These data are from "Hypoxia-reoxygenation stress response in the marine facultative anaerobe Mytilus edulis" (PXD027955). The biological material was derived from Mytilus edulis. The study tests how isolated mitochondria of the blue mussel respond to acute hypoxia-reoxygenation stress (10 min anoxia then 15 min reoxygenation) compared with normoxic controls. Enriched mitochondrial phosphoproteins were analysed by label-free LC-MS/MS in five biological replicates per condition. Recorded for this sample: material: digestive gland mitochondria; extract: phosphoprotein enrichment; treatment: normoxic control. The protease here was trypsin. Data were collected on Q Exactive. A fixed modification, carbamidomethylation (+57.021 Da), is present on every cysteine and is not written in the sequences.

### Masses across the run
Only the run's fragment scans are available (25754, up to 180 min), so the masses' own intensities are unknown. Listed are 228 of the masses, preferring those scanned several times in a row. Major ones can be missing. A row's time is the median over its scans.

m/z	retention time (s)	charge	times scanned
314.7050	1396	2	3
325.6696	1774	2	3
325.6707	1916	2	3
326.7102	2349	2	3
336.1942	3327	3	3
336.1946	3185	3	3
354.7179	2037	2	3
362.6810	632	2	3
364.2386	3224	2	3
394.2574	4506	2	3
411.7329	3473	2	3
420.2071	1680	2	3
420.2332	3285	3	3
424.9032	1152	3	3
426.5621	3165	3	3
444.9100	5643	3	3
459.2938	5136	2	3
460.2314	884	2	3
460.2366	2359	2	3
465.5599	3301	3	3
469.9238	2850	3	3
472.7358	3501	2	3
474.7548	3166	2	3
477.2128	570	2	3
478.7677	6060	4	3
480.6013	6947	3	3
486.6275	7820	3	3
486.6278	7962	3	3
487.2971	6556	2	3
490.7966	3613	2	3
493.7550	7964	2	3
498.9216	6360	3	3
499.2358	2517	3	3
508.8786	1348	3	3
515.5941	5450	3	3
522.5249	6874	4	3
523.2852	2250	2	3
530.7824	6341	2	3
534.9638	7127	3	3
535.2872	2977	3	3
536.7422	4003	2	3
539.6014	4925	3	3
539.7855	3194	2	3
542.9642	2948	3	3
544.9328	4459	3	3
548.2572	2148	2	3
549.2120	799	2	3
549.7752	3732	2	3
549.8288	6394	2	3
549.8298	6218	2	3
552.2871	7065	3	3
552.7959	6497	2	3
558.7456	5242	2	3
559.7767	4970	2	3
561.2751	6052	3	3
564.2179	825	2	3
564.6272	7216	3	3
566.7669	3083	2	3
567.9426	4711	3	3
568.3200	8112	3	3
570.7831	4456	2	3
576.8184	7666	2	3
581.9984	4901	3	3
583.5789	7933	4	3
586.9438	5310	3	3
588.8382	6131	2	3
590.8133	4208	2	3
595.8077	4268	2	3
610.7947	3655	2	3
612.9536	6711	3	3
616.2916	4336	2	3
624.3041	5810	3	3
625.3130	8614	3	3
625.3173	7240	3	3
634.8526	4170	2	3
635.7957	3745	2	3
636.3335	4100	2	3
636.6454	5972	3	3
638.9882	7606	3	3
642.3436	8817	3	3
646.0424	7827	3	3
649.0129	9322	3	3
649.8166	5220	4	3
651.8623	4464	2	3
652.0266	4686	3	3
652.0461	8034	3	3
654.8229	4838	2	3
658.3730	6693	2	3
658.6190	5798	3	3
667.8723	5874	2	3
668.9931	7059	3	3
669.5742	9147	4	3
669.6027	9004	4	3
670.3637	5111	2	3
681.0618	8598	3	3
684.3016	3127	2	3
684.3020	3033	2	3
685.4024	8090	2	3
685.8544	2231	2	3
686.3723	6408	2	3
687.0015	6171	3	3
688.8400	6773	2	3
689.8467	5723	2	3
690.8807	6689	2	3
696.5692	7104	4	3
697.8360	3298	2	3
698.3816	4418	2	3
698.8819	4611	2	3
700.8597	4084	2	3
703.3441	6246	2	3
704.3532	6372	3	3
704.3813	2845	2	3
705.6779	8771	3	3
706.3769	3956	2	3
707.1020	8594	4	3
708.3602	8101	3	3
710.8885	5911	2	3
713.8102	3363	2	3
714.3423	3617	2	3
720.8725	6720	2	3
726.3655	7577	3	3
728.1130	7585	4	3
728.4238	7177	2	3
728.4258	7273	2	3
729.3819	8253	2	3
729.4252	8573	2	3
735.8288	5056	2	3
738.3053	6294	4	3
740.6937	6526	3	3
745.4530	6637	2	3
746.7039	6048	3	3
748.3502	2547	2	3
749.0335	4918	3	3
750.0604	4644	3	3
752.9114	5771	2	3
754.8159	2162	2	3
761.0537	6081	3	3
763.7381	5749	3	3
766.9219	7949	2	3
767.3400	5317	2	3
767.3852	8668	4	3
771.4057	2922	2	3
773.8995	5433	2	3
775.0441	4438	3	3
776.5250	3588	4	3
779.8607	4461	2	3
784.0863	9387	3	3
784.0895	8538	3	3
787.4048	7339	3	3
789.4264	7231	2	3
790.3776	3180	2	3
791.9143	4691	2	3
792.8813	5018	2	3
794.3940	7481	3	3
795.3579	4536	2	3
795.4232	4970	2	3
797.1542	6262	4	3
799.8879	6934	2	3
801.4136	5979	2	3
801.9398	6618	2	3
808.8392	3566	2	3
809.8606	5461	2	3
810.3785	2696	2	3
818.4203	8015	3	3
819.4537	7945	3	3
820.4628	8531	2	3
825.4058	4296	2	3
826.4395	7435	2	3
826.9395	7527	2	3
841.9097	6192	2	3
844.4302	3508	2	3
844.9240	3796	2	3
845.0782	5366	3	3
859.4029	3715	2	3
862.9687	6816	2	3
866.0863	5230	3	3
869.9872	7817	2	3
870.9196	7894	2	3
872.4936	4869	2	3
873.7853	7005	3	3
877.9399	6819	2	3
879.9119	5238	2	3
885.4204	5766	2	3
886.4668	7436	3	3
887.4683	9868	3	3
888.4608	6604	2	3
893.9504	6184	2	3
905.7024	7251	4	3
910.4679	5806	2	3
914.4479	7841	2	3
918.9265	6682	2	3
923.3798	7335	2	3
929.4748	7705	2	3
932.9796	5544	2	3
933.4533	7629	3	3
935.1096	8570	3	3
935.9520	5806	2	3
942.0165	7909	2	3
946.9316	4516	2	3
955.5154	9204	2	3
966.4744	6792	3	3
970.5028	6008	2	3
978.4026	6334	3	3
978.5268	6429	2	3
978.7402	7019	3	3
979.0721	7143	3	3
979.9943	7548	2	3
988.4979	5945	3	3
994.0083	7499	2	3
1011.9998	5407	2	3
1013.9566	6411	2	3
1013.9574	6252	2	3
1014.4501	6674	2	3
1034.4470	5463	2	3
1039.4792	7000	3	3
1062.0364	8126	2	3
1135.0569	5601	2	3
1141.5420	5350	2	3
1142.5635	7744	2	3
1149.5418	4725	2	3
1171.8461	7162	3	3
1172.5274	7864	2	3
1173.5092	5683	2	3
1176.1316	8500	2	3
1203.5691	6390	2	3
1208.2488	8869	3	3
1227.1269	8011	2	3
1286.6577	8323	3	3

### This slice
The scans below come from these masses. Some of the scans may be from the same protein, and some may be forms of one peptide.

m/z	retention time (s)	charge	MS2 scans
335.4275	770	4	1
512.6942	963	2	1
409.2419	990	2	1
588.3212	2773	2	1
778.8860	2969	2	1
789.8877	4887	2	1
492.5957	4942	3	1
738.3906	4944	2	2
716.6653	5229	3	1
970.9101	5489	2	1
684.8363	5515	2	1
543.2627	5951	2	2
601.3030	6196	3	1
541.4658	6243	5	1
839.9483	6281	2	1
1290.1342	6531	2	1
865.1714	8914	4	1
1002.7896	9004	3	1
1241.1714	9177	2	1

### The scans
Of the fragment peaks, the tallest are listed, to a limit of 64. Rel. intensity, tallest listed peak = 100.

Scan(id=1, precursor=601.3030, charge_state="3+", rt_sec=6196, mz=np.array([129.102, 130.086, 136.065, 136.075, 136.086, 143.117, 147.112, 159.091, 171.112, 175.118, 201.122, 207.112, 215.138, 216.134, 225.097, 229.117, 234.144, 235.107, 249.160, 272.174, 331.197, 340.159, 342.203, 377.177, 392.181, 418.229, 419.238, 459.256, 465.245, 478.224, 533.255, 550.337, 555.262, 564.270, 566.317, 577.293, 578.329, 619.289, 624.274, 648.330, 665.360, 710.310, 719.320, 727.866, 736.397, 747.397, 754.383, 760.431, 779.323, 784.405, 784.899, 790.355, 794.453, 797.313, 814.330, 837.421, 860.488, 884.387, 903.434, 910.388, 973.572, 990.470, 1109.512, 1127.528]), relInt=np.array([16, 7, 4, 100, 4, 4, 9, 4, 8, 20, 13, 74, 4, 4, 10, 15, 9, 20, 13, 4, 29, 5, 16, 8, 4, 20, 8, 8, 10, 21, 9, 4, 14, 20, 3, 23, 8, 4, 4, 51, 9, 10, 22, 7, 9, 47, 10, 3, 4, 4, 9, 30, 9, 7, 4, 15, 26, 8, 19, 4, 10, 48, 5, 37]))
Fragment assignments: 147.11: y1 +K | 234.14: y2 +S | 331.20: y3 +P | 418.23: y4 +S | 533.26: y5 +D | 719.32: y7 +GE | 790.36: y8 +A | 903.43: y9 +L | 990.47: y10 +S | 1127.53: y11 +H | 564.27: y11 2+ | 784.41: y15 2+ | 235.11: b2 +AY | 129.10: y1-H2O | 130.09: y1-NH3 | 216.13: y2-H2O | 1109.51: y11-H2O | 555.26: y11-H2O 2+ | 207.11: a2 | 201.12: int(SL) | 225.10: int(HS) | 229.12: int(ID) | 342.20: int(IDL) | 392.18: int(YID) | 465.25: int(DLVH) | 136.08: Y immonium
Candidate sequences: {"AYIDLVHSLAGEDSPSK": "almost certain"}
Looks chimeric with: NLHGDSPYLIM[Oxidation]FGPDICGPGTK, charge 4, m/z 602.04; its peaks: 459.26: y5 | 619.29: y6 | 624.27: b6 | 884.39: b8

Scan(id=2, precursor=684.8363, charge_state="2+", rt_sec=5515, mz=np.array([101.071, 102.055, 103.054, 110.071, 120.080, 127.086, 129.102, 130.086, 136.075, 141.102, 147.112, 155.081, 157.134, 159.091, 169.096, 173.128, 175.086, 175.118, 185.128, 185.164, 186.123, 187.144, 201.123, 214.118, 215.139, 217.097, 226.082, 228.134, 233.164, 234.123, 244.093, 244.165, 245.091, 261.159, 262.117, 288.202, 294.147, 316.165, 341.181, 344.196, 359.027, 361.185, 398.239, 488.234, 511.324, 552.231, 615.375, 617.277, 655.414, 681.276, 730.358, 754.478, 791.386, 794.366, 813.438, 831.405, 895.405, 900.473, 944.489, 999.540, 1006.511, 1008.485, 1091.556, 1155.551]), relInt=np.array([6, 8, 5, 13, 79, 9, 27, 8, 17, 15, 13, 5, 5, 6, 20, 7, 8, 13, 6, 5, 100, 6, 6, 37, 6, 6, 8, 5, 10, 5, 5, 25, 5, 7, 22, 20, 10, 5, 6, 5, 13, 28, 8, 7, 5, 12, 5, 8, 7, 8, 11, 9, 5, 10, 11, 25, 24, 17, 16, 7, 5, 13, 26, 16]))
Fragment assignments: 147.11: y1 +K | 294.15: y2 +M[Oxidation] | 552.23: y4 +EE | 681.28: y5 +E | 895.41: y7 +TL | 1008.49: y8 +L | 1155.55: y9 +F | 214.12: b2 +NV | 361.19: b3 +F | 129.10: y1-H2O | 130.09: y1-NH3 | 488.23: y4-CH4SO | 617.28: y5-CH4SO | 730.36: y6-CH4SO | 831.41: y7-CH4SO | 944.49: y8-CH4SO | 1091.56: y9-CH4SO | 186.12: a2 | 187.14: int(LT-CO) | 215.14: int(LT) | 233.16: int(FL-CO) | 261.16: int(FL) | 102.06: E immonium | 120.08: F immonium
Candidate sequences: {"NVFLTLEEEM[Oxidation]K": "almost certain"}

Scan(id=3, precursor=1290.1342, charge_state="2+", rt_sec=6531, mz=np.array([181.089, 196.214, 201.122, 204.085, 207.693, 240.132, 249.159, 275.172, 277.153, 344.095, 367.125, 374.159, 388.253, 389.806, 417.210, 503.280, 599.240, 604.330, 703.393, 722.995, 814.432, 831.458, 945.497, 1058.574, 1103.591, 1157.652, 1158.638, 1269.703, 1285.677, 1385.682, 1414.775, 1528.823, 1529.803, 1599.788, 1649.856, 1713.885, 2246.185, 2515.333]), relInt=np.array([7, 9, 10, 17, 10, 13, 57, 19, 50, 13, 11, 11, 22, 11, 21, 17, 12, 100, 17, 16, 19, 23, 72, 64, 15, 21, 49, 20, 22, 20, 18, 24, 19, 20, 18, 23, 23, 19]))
Fragment assignments: 275.17: y2 +QK | 388.25: y3 +L | 503.28: y4 +D | 604.33: y5 +T | 703.39: y6 +V | 831.46: y7 +Q | 945.50: y8 +N | 1058.57: y9 +L | 1157.65: y10 +V | 1414.78: y12 +EQ | 1528.82: y13 +N | 1713.89: y15 +NA | 277.15: b2 +YL | 814.43: y7-NH3 | 417.21: b4-H2O | 249.16: a2 | 201.12: int(VT)
Candidate sequences: {"YLASVDTDNANEQVLNQVTDLQK with an M+1 precursor": "highly likely"}

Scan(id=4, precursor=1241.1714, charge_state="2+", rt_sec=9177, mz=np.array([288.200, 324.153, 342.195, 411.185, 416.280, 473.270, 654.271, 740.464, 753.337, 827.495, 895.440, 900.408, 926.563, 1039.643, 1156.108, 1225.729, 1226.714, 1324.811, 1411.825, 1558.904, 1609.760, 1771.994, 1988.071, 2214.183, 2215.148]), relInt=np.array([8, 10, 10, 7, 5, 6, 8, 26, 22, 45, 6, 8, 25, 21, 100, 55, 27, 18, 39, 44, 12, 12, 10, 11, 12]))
Fragment assignments: 288.20: y2 +LR | 740.46: y6 | 827.50: y7 +S | 926.56: y8 +V | 1039.64: y9 +L | 1225.73: y10 +W | 1324.81: y11 +V | 1411.83: y12 +S | 1558.90: y13 +F | 1771.99: y15 +NV | 1988.07: y17 +SE | 2214.18: y19 +PE | 1156.11: y20 2+ +P | 324.15: int(PPE) | 411.19: int(PPES) | 654.27: int(PPESEN)
Candidate sequences: {"GLPPESENVFSVWLVSPLLELR": "almost certain"}

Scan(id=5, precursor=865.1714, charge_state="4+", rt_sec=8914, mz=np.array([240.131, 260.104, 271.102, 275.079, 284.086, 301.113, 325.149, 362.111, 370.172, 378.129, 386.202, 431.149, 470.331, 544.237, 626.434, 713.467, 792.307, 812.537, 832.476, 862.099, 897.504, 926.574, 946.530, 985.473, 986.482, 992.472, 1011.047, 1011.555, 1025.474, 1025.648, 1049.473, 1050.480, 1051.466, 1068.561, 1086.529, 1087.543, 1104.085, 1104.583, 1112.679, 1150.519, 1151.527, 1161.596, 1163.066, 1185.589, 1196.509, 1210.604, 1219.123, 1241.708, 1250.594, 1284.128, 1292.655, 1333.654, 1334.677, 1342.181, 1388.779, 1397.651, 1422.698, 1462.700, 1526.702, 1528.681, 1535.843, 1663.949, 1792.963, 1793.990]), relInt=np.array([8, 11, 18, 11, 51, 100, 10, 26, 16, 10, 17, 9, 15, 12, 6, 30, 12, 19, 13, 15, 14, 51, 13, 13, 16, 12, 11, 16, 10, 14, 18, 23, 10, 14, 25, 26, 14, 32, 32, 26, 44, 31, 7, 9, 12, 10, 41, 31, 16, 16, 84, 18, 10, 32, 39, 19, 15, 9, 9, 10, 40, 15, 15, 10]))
Fragment assignments: 470.33: y4 | 626.43: y5 +R | 713.47: y6 +S | 812.54: y7 +V | 926.57: y8 +N | 1025.65: y9 +V | 1112.68: y10 +S | 1241.71: y11 +E | 1388.78: y12 +F | 1535.84: y13 +F | 1663.95: y14 +K | 832.48: y14 2+ | 1792.96: y15 +E | 946.53: y16 2+ +V | 1011.05: y17 2+ +E | 1068.56: y18 2+ +D | 1104.09: y19 2+ +A | 1161.60: y20 2+ +D | 1219.12: y21 2+ +D | 1292.66: y22 2+ +F | 862.10: y22 3+ | 1342.18: y23 2+ +V | 986.48: y25 3+ +NC | 301.11: b3 +GQD | 1210.60: y21-NH3 2+ | 1284.13: y22-NH3 2+ | 1333.65: y23-NH3 2+ | 284.09: b3-NH3 | 260.10: int(CV) | 275.08: int(NC) | 362.11: int(SNC) | 378.13: int(FDD) | 1011.56: y17 2+ isotope | 1104.58: y19 2+ isotope
Candidate sequences: {"GQDISNCVFDDADEVEKFFESVNVSRPLLK": "almost certain"}

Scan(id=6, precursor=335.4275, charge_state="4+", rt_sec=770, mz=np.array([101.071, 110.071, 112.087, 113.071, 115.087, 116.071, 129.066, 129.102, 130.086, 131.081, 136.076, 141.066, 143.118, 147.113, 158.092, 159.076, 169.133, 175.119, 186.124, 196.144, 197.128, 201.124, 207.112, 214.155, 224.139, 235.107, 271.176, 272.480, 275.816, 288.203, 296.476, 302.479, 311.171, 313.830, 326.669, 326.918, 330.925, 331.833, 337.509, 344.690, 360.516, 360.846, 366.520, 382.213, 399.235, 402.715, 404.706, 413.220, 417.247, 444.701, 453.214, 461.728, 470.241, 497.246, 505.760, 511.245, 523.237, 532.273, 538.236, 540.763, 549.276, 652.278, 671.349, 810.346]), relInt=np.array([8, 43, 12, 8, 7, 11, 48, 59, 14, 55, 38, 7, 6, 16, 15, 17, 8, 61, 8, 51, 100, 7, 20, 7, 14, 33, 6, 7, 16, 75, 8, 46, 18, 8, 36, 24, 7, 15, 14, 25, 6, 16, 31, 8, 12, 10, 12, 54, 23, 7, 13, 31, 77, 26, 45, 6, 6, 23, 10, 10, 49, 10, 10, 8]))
Fragment assignments: 175.12: y1 +R | 288.20: y2 +I | 417.25: y3 +E | 532.27: y4 +D | 344.69: y5 2+ +R | 413.22: y6 2+ +H | 275.82: y6 3+ | 470.24: y7 2+ +N | 313.83: y7 3+ | 505.76: y8 2+ +A | 337.51: y8 3+ | 549.28: y9 2+ +S | 366.52: y9 3+ | 461.73: b8 2+ | 158.09: y1-NH3 | 271.18: y2-NH3 | 399.24: y3-H2O | 671.35: y5-NH3 | 404.71: y6-NH3 2+ | 497.25: y8-NH3 2+ | 540.76: y9-NH3 2+ | 224.14: b2-H2O | 311.17: b3-H2O | 382.21: b4-H2O | 453.21: b8-NH3 2+ | 101.07: a1 | 214.16: a2 | 330.93: precursor-H2O 4+ | 131.08: int(SA-CO) | 141.07: int(SA-H2O) | 159.08: int(SA) | 201.12: int(IS) | 523.24: int(NHRD) | 538.24: int(HRDE) | 110.07: H immonium | 112.09: R-NH3 immonium
Candidate sequences: {"QISANHRDEIR": "almost certain"}

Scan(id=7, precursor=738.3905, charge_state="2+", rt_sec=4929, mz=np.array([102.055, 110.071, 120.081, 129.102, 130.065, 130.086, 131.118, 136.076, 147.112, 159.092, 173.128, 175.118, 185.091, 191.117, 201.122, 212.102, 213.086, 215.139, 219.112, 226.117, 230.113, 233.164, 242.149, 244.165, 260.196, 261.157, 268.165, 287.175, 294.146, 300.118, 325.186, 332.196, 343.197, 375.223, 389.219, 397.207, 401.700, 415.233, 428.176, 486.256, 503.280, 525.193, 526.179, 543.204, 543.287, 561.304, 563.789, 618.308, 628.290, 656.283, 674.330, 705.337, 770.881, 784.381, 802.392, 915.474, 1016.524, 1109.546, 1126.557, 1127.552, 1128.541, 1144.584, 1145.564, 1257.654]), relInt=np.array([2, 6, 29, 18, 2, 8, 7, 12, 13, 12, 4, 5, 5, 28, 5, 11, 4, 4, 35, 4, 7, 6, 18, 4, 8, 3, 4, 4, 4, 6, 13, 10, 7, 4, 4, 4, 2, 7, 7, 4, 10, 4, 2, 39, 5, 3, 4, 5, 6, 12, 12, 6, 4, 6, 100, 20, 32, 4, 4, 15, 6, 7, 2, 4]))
Fragment assignments: 147.11: y1 +K | 260.20: y2 +I | 375.22: y3 +D | 503.28: y4 +Q | 618.31: y5 +D | 705.34: y6 +S | 802.39: y7 +P | 401.70: y7 2+ | 915.47: y8 +L | 1016.52: y9 +T | 1144.58: y10 +Q | 1257.65: y11 +I | 219.11: b2 +AF | 332.20: b3 +I | 561.30: b5 +QT | 129.10: y1-H2O | 130.09: y1-NH3 | 486.26: y4-NH3 | 784.38: y7-H2O | 1127.55: y10-NH3 | 563.79: y10-H2O 2+ | 543.29: b5-H2O | 191.12: a2 | 185.09: int(PS) | 212.10: int(QT-H2O) | 215.14: int(TL) | 230.11: int(QT) | 233.16: int(FI-CO) | 242.15: int(IQ) | 261.16: int(FI) | 300.12: int(PSD) | 325.19: int(IQT-H2O) | 343.20: int(IQT) | 389.22: int(FIQ) | 428.18: int(PSDQ) | 543.20: int(PSDQD) | 656.28: int(PSDQDI) | 120.08: F immonium
Candidate sequences: {"AFIQTLPSDQDIK": "almost certain"}

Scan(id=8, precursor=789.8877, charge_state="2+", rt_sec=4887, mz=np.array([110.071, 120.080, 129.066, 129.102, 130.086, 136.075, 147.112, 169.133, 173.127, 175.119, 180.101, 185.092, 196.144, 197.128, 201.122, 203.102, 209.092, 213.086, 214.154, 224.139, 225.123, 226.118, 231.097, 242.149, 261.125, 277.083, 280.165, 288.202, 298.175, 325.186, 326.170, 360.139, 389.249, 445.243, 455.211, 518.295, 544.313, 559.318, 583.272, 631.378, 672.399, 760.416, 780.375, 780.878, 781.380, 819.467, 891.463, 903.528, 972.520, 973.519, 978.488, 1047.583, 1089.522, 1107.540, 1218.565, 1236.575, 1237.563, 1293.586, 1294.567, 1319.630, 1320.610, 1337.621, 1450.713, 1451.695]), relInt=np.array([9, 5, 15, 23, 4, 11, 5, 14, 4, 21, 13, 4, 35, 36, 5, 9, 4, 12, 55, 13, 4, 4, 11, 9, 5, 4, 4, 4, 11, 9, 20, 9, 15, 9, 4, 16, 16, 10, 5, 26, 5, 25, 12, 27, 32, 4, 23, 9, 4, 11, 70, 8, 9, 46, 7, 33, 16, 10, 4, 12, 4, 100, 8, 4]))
Fragment assignments: 175.12: y1 +R | 288.20: y2 +I | 389.25: y3 +T | 518.30: y4 +E | 631.38: y5 +I | 760.42: y6 +E | 891.46: y7 +M | 978.49: y8 +S | 1107.54: y9 +E | 1236.58: y10 +E | 1337.62: y11 +T | 1450.71: y12 +I | 242.15: b2 +QI | 1089.52: y9-H2O | 1218.57: y10-H2O | 1319.63: y11-H2O | 1320.61: y11-NH3 | 224.14: b2-H2O | 225.12: b2-NH3 | 325.19: b3-H2O | 326.17: b3-NH3 | 455.21: b4-NH3 | 583.27: b5-H2O | 214.15: a2 | 780.88: precursor-H2O 2+ | 781.38: precursor-NH3 2+ | 203.10: int(TE-CO) | 213.09: int(TE-H2O) | 231.10: int(TE) | 360.14: int(TEE)
Candidate sequences: {"QITEESMEIETIR": "almost certain"}

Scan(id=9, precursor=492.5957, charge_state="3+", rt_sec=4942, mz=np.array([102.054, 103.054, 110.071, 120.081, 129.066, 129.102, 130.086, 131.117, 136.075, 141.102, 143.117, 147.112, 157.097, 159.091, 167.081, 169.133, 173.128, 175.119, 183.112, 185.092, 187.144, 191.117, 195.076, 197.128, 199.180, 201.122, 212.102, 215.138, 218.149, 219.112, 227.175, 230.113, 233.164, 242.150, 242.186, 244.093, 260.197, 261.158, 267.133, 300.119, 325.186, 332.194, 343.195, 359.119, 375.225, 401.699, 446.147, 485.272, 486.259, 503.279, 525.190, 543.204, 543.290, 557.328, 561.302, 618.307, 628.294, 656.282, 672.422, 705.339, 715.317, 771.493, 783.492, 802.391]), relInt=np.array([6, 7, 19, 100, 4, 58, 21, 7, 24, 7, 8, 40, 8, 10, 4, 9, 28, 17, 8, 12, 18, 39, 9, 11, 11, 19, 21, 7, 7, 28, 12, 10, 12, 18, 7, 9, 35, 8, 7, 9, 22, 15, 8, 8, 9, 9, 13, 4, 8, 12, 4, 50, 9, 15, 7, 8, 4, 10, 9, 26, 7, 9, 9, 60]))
Same neutral mass as scan 7, at another charge and at about the same time. Shared peaks include that scan's y1, y2, y3, y4, y5, y6, y7 and y7 2+.
Fragment assignments: 147.11: y1 +K | 260.20: y2 +I | 375.23: y3 +D | 503.28: y4 +Q | 618.31: y5 +D | 705.34: y6 +S | 802.39: y7 +P | 401.70: y7 2+ | 219.11: b2 +AF | 332.19: b3 +I | 561.30: b5 +QT | 129.10: y1-H2O | 130.09: y1-NH3 | 242.19: y2-H2O | 485.27: y4-H2O | 486.26: y4-NH3 | 543.29: b5-H2O | 191.12: a2 | 157.10: int(PS-CO) | 167.08: int(PS-H2O) | 185.09: int(PS) | 187.14: int(TL-CO) | 197.13: int(TL-H2O) | 212.10: int(QT-H2O) | 215.14: int(TL) | 230.11: int(QT) | 233.16: int(FI-CO) | 242.15: int(IQ) | 244.09: int(DQ) | 261.16: int(FI) | 300.12: int(PSD) | 325.19: int(IQT-H2O) | 343.20: int(IQT) | 359.12: int(DQD) | 446.15: int(SDQD) | 543.20: int(PSDQD) | 656.28: int(PSDQDI) | 120.08: F immonium
Candidate sequences: {"AFIQTLPSDQDIK": "almost certain"}

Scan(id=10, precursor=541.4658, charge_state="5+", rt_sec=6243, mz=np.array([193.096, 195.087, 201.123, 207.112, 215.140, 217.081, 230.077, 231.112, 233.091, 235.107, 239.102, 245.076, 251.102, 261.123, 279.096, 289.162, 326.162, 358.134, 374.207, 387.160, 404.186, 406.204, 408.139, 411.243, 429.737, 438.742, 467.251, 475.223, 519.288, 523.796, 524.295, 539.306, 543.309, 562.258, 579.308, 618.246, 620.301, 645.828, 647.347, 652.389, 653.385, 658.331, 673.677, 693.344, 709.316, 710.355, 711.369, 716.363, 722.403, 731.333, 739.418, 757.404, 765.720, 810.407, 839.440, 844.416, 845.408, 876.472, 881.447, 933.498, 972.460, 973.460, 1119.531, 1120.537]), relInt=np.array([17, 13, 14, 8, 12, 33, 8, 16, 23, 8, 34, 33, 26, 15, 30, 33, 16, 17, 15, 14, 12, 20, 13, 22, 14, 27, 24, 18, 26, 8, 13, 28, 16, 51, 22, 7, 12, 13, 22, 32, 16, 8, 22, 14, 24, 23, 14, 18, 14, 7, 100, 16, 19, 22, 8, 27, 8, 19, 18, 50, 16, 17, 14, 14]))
Fragment assignments: 411.24: y3 +HVR | 539.31: y4 +Q | 652.39: y5 +I | 739.42: y6 +S | 876.47: y7 +H | 438.74: y7 2+ | 933.50: y8 +G | 467.25: y8 2+ | 523.80: y9 2+ +L | 645.83: y11 2+ +DE | 673.68: y17 3+ | 716.36: y18 3+ +Q | 279.10: b2 +YD | 408.14: b3 +E | 429.74: y7-H2O 2+ | 579.31: y10-H2O 2+ | 710.36: y12-H2O 2+ | 251.10: a2 | 524.30: y9 2+ isotope
Candidate sequences: {"YDEFQWRPAAFDELGHSIQHVR with an M+2 precursor": "almost certain"}

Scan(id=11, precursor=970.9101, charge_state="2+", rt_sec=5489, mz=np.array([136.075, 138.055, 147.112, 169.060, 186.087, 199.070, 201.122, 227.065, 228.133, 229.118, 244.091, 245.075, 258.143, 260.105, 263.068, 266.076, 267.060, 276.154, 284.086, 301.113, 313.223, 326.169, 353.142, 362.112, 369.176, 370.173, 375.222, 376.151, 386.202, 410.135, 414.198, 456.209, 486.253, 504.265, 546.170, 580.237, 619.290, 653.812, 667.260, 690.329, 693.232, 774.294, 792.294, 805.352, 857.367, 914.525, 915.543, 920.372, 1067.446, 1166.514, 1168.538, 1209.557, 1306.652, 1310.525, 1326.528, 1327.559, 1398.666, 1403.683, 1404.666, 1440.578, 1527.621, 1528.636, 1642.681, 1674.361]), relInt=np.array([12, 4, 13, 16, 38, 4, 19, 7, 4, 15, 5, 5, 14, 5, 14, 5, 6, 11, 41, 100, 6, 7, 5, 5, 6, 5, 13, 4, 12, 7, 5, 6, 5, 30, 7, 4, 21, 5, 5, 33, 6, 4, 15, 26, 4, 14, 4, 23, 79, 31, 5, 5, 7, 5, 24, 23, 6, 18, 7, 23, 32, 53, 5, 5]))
Fragment assignments: 147.11: y1 +K | 276.15: y2 +E | 375.22: y3 +V | 504.27: y4 +E | 619.29: y5 +D | 690.33: y6 +A | 805.35: y7 +D | 920.37: y8 +D | 1067.45: y9 +F | 1166.51: y10 +V | 1440.58: y12 +NC | 1527.62: y13 +S | 186.09: b2 +GQ | 301.11: b3 +D | 414.20: b4 +I | 258.14: y2-H2O | 486.25: y4-H2O | 169.06: b2-NH3 | 284.09: b3-NH3 | 386.20: a4 | 201.12: int(IS) | 227.07: int(DE-H2O) | 229.12: int(DI) | 244.09: int(QD) | 245.08: int(DE) | 260.11: int(CV) | 362.11: int(SNC) | 1528.64: y13 isotope
Candidate sequences: {"GQDISNCVFDDADEVEK": "almost certain"}

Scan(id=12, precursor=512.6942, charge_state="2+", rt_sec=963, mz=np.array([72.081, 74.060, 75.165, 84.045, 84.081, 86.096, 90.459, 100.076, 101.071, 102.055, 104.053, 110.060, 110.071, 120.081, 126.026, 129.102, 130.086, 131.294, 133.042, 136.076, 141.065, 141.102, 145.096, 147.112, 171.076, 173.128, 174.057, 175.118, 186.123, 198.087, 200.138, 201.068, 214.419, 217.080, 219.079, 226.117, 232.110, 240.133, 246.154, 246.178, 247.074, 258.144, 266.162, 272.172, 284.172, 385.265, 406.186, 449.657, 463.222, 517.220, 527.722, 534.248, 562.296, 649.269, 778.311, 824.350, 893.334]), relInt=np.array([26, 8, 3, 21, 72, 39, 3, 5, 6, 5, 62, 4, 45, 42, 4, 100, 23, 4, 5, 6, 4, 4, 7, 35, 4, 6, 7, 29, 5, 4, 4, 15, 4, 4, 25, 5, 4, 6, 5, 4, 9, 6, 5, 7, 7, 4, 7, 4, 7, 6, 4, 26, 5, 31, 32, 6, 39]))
Fragment assignments: 175.12: y1 +R | 246.15: y2 +A | 406.19: y3 +C | 534.25: y4 +Q | 649.27: y5 +D | 778.31: y6 +E | 893.33: y7 +D | 247.07: b2 +MD | 517.22: y4-NH3 | 219.08: a2 | 84.05: E-H2O immonium | 101.07: Q immonium | 102.06: E immonium | 104.05: M immonium | 133.04: C(cam) immonium
Candidate sequences: {"MDEDQCAR": "almost certain"}

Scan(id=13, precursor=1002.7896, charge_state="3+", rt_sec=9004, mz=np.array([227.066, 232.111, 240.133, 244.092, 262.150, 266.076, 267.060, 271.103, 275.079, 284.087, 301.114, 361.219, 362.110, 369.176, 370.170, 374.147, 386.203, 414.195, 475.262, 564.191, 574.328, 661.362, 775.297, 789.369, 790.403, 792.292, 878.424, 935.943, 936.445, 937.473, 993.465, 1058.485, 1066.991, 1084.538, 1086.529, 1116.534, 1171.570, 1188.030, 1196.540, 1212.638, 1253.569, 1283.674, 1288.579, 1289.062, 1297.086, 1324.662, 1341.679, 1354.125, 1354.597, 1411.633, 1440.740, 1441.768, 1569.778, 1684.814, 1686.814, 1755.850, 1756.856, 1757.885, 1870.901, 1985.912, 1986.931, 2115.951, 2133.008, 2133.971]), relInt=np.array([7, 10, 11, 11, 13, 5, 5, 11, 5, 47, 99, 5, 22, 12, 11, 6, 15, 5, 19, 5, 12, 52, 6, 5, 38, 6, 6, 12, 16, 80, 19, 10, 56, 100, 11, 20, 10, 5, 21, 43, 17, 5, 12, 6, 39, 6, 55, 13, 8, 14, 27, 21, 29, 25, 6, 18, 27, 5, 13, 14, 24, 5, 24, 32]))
Against scan 5, the neutral mass is about 451.31 Da lighter. Recurring here: that scan's b3. Shifted by that mass: that scan's y6 to 262.15 (y2 here), y7 to 361.22 (y3 here), y8 to 475.26 (y4 here), y9 to 574.33 (y5 here), y10 to 661.36 (y6 here).
Fragment assignments: 262.15: y2 +SR | 361.22: y3 +V | 475.26: y4 +N | 574.33: y5 +V | 661.36: y6 +S | 790.40: y7 +E | 937.47: y8 +F | 1084.54: y9 +F | 1212.64: y10 +K | 1341.68: y11 +E | 1440.74: y12 +V | 1569.78: y13 +E | 1684.81: y14 +D | 1755.85: y15 +A | 878.42: y15 2+ | 1870.90: y16 +D | 935.94: y16 2+ | 1985.91: y17 +D | 993.47: y17 2+ | 1066.99: y18 2+ +F | 1116.53: y19 2+ +V | 1196.54: y20 2+ +C | 1253.57: y21 2+ +N | 1297.09: y22 2+ +S | 301.11: b3 +GQD | 414.20: b4 +I | 775.30: b7 +SNC | 1324.66: y11-NH3 | 2115.95: y18-NH3 | 1058.49: y18-NH3 2+ | 1188.03: y20-NH3 2+ | 1288.58: y22-NH3 2+ | 284.09: b3-NH3 | 386.20: a4 | 244.09: int(QD) | 275.08: int(NC) | 362.11: int(SNC) | 374.15: int(NCV) | 936.45: y16 2+ isotope | 1756.86: y15 isotope | 1986.93: y17 isotope
Candidate sequences: {"GQDISNCVFDDADEVEKFFESVNVSR": "almost certain"}

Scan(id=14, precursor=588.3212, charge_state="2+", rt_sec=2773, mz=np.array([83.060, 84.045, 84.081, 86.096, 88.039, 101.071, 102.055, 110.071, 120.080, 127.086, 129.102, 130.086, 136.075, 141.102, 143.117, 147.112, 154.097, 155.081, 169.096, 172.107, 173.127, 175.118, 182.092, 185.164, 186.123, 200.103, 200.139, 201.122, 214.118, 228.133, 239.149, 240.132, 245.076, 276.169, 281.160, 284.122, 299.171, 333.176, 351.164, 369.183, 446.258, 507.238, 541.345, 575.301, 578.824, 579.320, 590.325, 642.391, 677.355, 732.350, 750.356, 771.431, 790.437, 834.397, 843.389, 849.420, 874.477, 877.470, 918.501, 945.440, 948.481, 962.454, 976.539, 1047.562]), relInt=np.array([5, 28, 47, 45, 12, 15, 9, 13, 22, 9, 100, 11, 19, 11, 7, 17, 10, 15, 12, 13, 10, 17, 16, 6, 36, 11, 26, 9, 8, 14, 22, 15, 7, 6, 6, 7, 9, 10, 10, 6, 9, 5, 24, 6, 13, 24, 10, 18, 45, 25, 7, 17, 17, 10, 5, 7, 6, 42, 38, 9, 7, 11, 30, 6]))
Fragment assignments: 175.12: y1 +R | 590.33: y5 | 677.36: y6 +S | 790.44: y7 +L | 877.47: y8 +S | 976.54: y9 +V | 1047.56: y10 +A | 200.10: b2 +QA | 299.17: b3 +V | 182.09: b2-H2O | 281.16: b3-H2O | 101.07: a1 | 172.11: a2 | 579.32: precursor-H2O 2+ | 84.05: Q-NH3 immonium | 86.10: L/I immonium
Candidate sequences: {"QAVSLSSQSIR": "almost certain"}

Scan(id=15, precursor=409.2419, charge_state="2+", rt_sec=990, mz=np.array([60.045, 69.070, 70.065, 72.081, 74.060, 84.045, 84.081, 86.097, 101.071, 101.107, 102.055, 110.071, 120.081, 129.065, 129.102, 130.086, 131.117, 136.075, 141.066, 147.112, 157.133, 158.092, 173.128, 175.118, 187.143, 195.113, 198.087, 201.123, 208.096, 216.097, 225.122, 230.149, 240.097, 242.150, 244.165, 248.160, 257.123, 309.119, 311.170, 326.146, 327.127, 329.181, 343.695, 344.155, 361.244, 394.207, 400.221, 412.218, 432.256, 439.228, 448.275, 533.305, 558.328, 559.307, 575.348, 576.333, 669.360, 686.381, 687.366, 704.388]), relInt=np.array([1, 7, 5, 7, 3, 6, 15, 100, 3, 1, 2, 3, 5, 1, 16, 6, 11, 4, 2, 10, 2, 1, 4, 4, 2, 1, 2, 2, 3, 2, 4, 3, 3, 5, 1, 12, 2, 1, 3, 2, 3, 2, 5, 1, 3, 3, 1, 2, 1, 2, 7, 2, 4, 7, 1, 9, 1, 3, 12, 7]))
Fragment assignments: 147.11: y1 +K | 248.16: y2 +T | 361.24: y3 +I | 448.28: y4 +S | 576.33: y5 +Q | 704.39: y6 +Q | 242.15: b2 +IQ | 129.10: y1-H2O | 130.09: y1-NH3 | 230.15: y2-H2O | 558.33: y5-H2O | 559.31: y5-NH3 | 686.38: y6-H2O | 687.37: y6-NH3 | 343.70: y6-H2O 2+ | 225.12: b2-NH3 | 439.23: b4-H2O | 173.13: int(SI-CO) | 198.09: int(QS-H2O) | 201.12: int(SI) | 216.10: int(QS) | 257.12: int(QQ) | 311.17: int(QSI-H2O) | 326.15: int(QQS-H2O) | 329.18: int(QSI) | 344.16: int(QQS) | 60.05: S immonium | 74.06: T immonium | 84.05: Q-NH3 immonium | 84.08: K-NH3 immonium | 86.10: L/I immonium | 101.07: Q immonium | 101.11: K immonium
Candidate sequences: {"IQQSITK": "almost certain"}

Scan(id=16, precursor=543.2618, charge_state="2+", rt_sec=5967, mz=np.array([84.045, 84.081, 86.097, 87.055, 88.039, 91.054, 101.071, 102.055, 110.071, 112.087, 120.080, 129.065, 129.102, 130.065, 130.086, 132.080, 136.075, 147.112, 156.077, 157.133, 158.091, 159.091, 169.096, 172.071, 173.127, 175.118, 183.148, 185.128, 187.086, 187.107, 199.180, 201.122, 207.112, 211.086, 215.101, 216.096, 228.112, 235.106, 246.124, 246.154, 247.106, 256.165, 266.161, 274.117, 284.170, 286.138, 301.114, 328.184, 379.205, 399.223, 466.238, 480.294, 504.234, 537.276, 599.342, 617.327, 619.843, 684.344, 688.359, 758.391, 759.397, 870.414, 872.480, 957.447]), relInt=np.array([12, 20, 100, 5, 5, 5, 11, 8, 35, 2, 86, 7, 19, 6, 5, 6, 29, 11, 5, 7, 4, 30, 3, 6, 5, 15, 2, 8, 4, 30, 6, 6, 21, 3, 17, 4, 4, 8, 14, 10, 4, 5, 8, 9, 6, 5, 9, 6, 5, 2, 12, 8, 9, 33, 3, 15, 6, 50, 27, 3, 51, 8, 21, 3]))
Fragment assignments: 175.12: y1 +R | 379.21: y3 +FG | 466.24: y4 +S | 537.28: y5 +A | 684.34: y6 +F | 870.41: y7 +W | 957.45: y8 +S | 129.07: b2 +GA | 216.10: b3 +S | 158.09: y1-NH3 | 101.07: a2 | 112.09: R-NH3 immonium | 120.08: F immonium | 159.09: W immonium
Candidate sequences: {"GASWFASFGR": "almost certain"}

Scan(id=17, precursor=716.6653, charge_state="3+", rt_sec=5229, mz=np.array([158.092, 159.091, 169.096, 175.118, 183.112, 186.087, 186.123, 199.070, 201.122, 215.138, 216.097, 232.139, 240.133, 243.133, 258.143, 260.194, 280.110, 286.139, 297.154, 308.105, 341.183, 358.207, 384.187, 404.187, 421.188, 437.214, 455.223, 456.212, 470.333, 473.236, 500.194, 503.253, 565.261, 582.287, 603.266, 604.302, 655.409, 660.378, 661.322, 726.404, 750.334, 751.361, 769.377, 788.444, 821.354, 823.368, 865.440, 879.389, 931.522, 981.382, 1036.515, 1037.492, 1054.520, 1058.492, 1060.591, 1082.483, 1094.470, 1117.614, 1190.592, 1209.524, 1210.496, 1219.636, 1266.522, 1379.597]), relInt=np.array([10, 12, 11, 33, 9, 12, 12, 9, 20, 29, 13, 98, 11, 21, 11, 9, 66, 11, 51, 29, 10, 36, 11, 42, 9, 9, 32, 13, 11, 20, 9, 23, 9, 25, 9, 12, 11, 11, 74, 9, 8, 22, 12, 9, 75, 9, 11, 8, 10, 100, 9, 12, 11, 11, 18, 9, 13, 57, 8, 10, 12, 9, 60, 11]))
Fragment assignments: 175.12: y1 +R | 232.14: y2 +G | 404.19: y4 +GD | 503.25: y5 +V | 604.30: y6 +T | 661.32: y7 +G | 821.35: y8 +C | 981.38: y9 +C | 1094.47: y10 +I | 1266.52: y12 +GD | 1379.60: y13 +I | 216.10: b2 +QS | 473.24: b5 +GIS | 769.38: b8 +PAQ | 1054.52: b11 +IGD | 158.09: y1-NH3 | 199.07: b2-NH3 | 455.22: b5-H2O | 456.21: b5-NH3 | 865.44: b9-NH3 | 1037.49: b11-NH3 | 169.10: int(PA) | 183.11: int(IS-H2O) | 201.12: int(IS) | 240.13: int(SGI-H2O) | 258.14: int(SGI) | 286.14: int(IGD) | 297.15: int(PAQ) | 384.19: int(SPAQ) | 582.29: int(PAQIGD)
Candidate sequences: {"QSGISPAQIGDICCGTVGDGR": "almost certain"}

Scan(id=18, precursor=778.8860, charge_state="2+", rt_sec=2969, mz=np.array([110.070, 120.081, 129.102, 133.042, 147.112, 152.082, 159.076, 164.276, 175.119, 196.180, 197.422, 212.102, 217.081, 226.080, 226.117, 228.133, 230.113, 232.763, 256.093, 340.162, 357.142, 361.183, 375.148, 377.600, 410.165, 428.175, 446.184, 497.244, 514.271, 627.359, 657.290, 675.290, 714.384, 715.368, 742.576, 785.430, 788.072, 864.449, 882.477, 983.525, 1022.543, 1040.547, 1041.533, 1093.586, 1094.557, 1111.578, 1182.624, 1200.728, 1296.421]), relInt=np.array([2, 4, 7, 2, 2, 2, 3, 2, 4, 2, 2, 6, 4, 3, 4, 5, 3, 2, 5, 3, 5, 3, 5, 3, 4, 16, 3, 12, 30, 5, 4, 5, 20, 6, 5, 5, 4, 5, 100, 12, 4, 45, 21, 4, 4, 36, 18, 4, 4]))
Fragment assignments: 175.12: y1 +R | 514.27: y4 +PQN | 627.36: y5 +L | 714.38: y6 +S | 785.43: y7 +A | 882.48: y8 +P | 983.53: y9 +T | 1040.55: y10 +G | 1111.58: y11 +A | 1182.62: y12 +A | 217.08: b2 +DT | 375.15: b4 +GT | 446.18: b5 +A | 675.29: b8 +AGT | 497.24: y4-NH3 | 1022.54: y10-H2O | 1093.59: y11-H2O | 1094.56: y11-NH3 | 256.09: b3-H2O | 357.14: b4-H2O | 428.18: b5-H2O | 657.29: b8-H2O | 159.08: int(TG) | 212.10: int(GTA-H2O) | 226.12: int(PQ) | 230.11: int(GTA) | 340.16: int(PQN)
Candidate sequences: {"DTGTAAGTPASLPQNR": "almost certain"}

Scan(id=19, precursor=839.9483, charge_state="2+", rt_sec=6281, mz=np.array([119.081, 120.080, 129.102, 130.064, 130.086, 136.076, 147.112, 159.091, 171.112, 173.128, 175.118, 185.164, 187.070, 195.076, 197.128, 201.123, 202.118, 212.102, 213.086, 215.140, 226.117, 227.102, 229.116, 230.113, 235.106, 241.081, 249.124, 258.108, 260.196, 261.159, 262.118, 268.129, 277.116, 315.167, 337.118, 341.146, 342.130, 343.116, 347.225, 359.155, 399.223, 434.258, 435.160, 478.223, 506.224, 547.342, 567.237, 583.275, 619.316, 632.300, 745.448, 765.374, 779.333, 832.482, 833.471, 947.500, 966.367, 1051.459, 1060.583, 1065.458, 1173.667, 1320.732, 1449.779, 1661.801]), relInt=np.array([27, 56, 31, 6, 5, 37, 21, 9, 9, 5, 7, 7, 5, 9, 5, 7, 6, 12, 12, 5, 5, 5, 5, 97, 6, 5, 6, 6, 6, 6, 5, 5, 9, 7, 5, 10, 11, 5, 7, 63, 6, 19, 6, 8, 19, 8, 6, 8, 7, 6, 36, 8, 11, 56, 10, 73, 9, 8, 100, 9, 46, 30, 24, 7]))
Fragment assignments: 147.11: y1 +K | 260.20: y2 +I | 347.23: y3 +S | 434.26: y4 +S | 547.34: y5 +L | 745.45: y7 +PT | 832.48: y8 +S | 947.50: y9 +D | 1060.58: y10 +L | 1173.67: y11 +I | 1320.73: y12 +F | 1449.78: y13 +E | 230.11: b2 +TQ | 359.16: b3 +E | 506.22: b4 +F | 129.10: y1-H2O | 130.09: y1-NH3 | 212.10: b2-H2O | 213.09: b2-NH3 | 341.15: b3-H2O | 342.13: b3-NH3 | 202.12: a2 | 173.13: int(LS-CO) | 197.13: int(TL-H2O) | 201.12: int(LS) | 215.14: int(TL) | 229.12: int(LD) | 249.12: int(EF-CO) | 258.11: int(QE) | 261.16: int(FI) | 277.12: int(EF) | 399.22: int(SPTL) | 120.08: F immonium
Candidate sequences: {"TQEFILDSPTLSSIK": "almost certain"}

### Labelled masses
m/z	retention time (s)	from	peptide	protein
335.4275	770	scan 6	QISANHRDEIR	ABCG8 (A0A8S3SLC7)
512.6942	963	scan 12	MDEDQCAR	chitin synthase (A0A8S3UN33)
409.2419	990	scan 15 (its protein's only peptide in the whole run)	IQQSITK	Uncharacterized protein (A0A8S3VLA7) (rests on one peptide)
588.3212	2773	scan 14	QAVSLSSQSIR	non-specific serine/threonine protein kinase (A0A8S3VGS3)
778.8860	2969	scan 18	DTGTAAGTPASLPQNR	chitin synthase (A0A8S3UN33)
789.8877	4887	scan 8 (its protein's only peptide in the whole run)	QITEESMEIETIR	Uncharacterized protein (A0A8S3UAU5) (rests on one peptide)
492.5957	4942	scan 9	AFIQTLPSDQDIK	CLIC2 (A0A8S3VMX2)
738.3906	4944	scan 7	AFIQTLPSDQDIK	CLIC2 (A0A8S3VMX2)
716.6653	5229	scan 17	QSGISPAQIGDICCGTVGDGR	ACAA1 (A0A8S3Q8A2)
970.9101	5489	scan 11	GQDISNCVFDDADEVEK	CLIC2 (A0A8S3VMX2)
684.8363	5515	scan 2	NVFLTLEEEM[Oxidation]K	ABCG8 (A0A8S3SLC7)
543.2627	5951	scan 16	GASWFASFGR	NADH dehydrogenase [ubiquinone] flavoprotein 1, mitochondrial (A0A8S3TEM8)
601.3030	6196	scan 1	AYIDLVHSLAGEDSPSK	ECI2 (A0A8S3TGI2)
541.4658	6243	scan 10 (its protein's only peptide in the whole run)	YDEFQWRPAAFDELGHSIQHVR with an M+2 precursor	HSPA4 (A0A8S3TWM3) (rests on one peptide)
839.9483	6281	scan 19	TQEFILDSPTLSSIK	Acyl-coenzyme A oxidase (A0A8S3V3H2)
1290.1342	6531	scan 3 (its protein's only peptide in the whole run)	YLASVDTDNANEQVLNQVTDLQK with an M+1 precursor	Uncharacterized protein (A0A8S3UAU5) (rests on one peptide)
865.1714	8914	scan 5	GQDISNCVFDDADEVEKFFESVNVSRPLLK	CLIC2 (A0A8S3VMX2)
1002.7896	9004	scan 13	GQDISNCVFDDADEVEKFFESVNVSR	CLIC2 (A0A8S3VMX2)
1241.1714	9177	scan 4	GLPPESENVFSVWLVSPLLELR	ABCG8 (A0A8S3SLC7)

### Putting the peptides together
- Scans 2, 4 and 6: 3 peptides of ABCG8 (MEDL_32609, A0A8S3SLC7). These scans cover residues 701-722, 763-773 and 877-887 of its 1398 residues.
- Scans 3 and 8: 2 peptides of Uncharacterized protein (MEDL_55050, A0A8S3UAU5). These scans cover residues 115-137 and 156-168 of its 395 residues.
- Scans 5, 7, 9, 11 and 13: 4 peptides of CLIC2 (MEDL_67841, A0A8S3VMX2). These scans cover residues 92-121 and 224-236 of its 278 residues.
- Scans 12 and 18: 2 peptides of chitin synthase (MEDL_55860, A0A8S3UN33). These scans cover residues 192-199 and 669-684 of its 846 residues.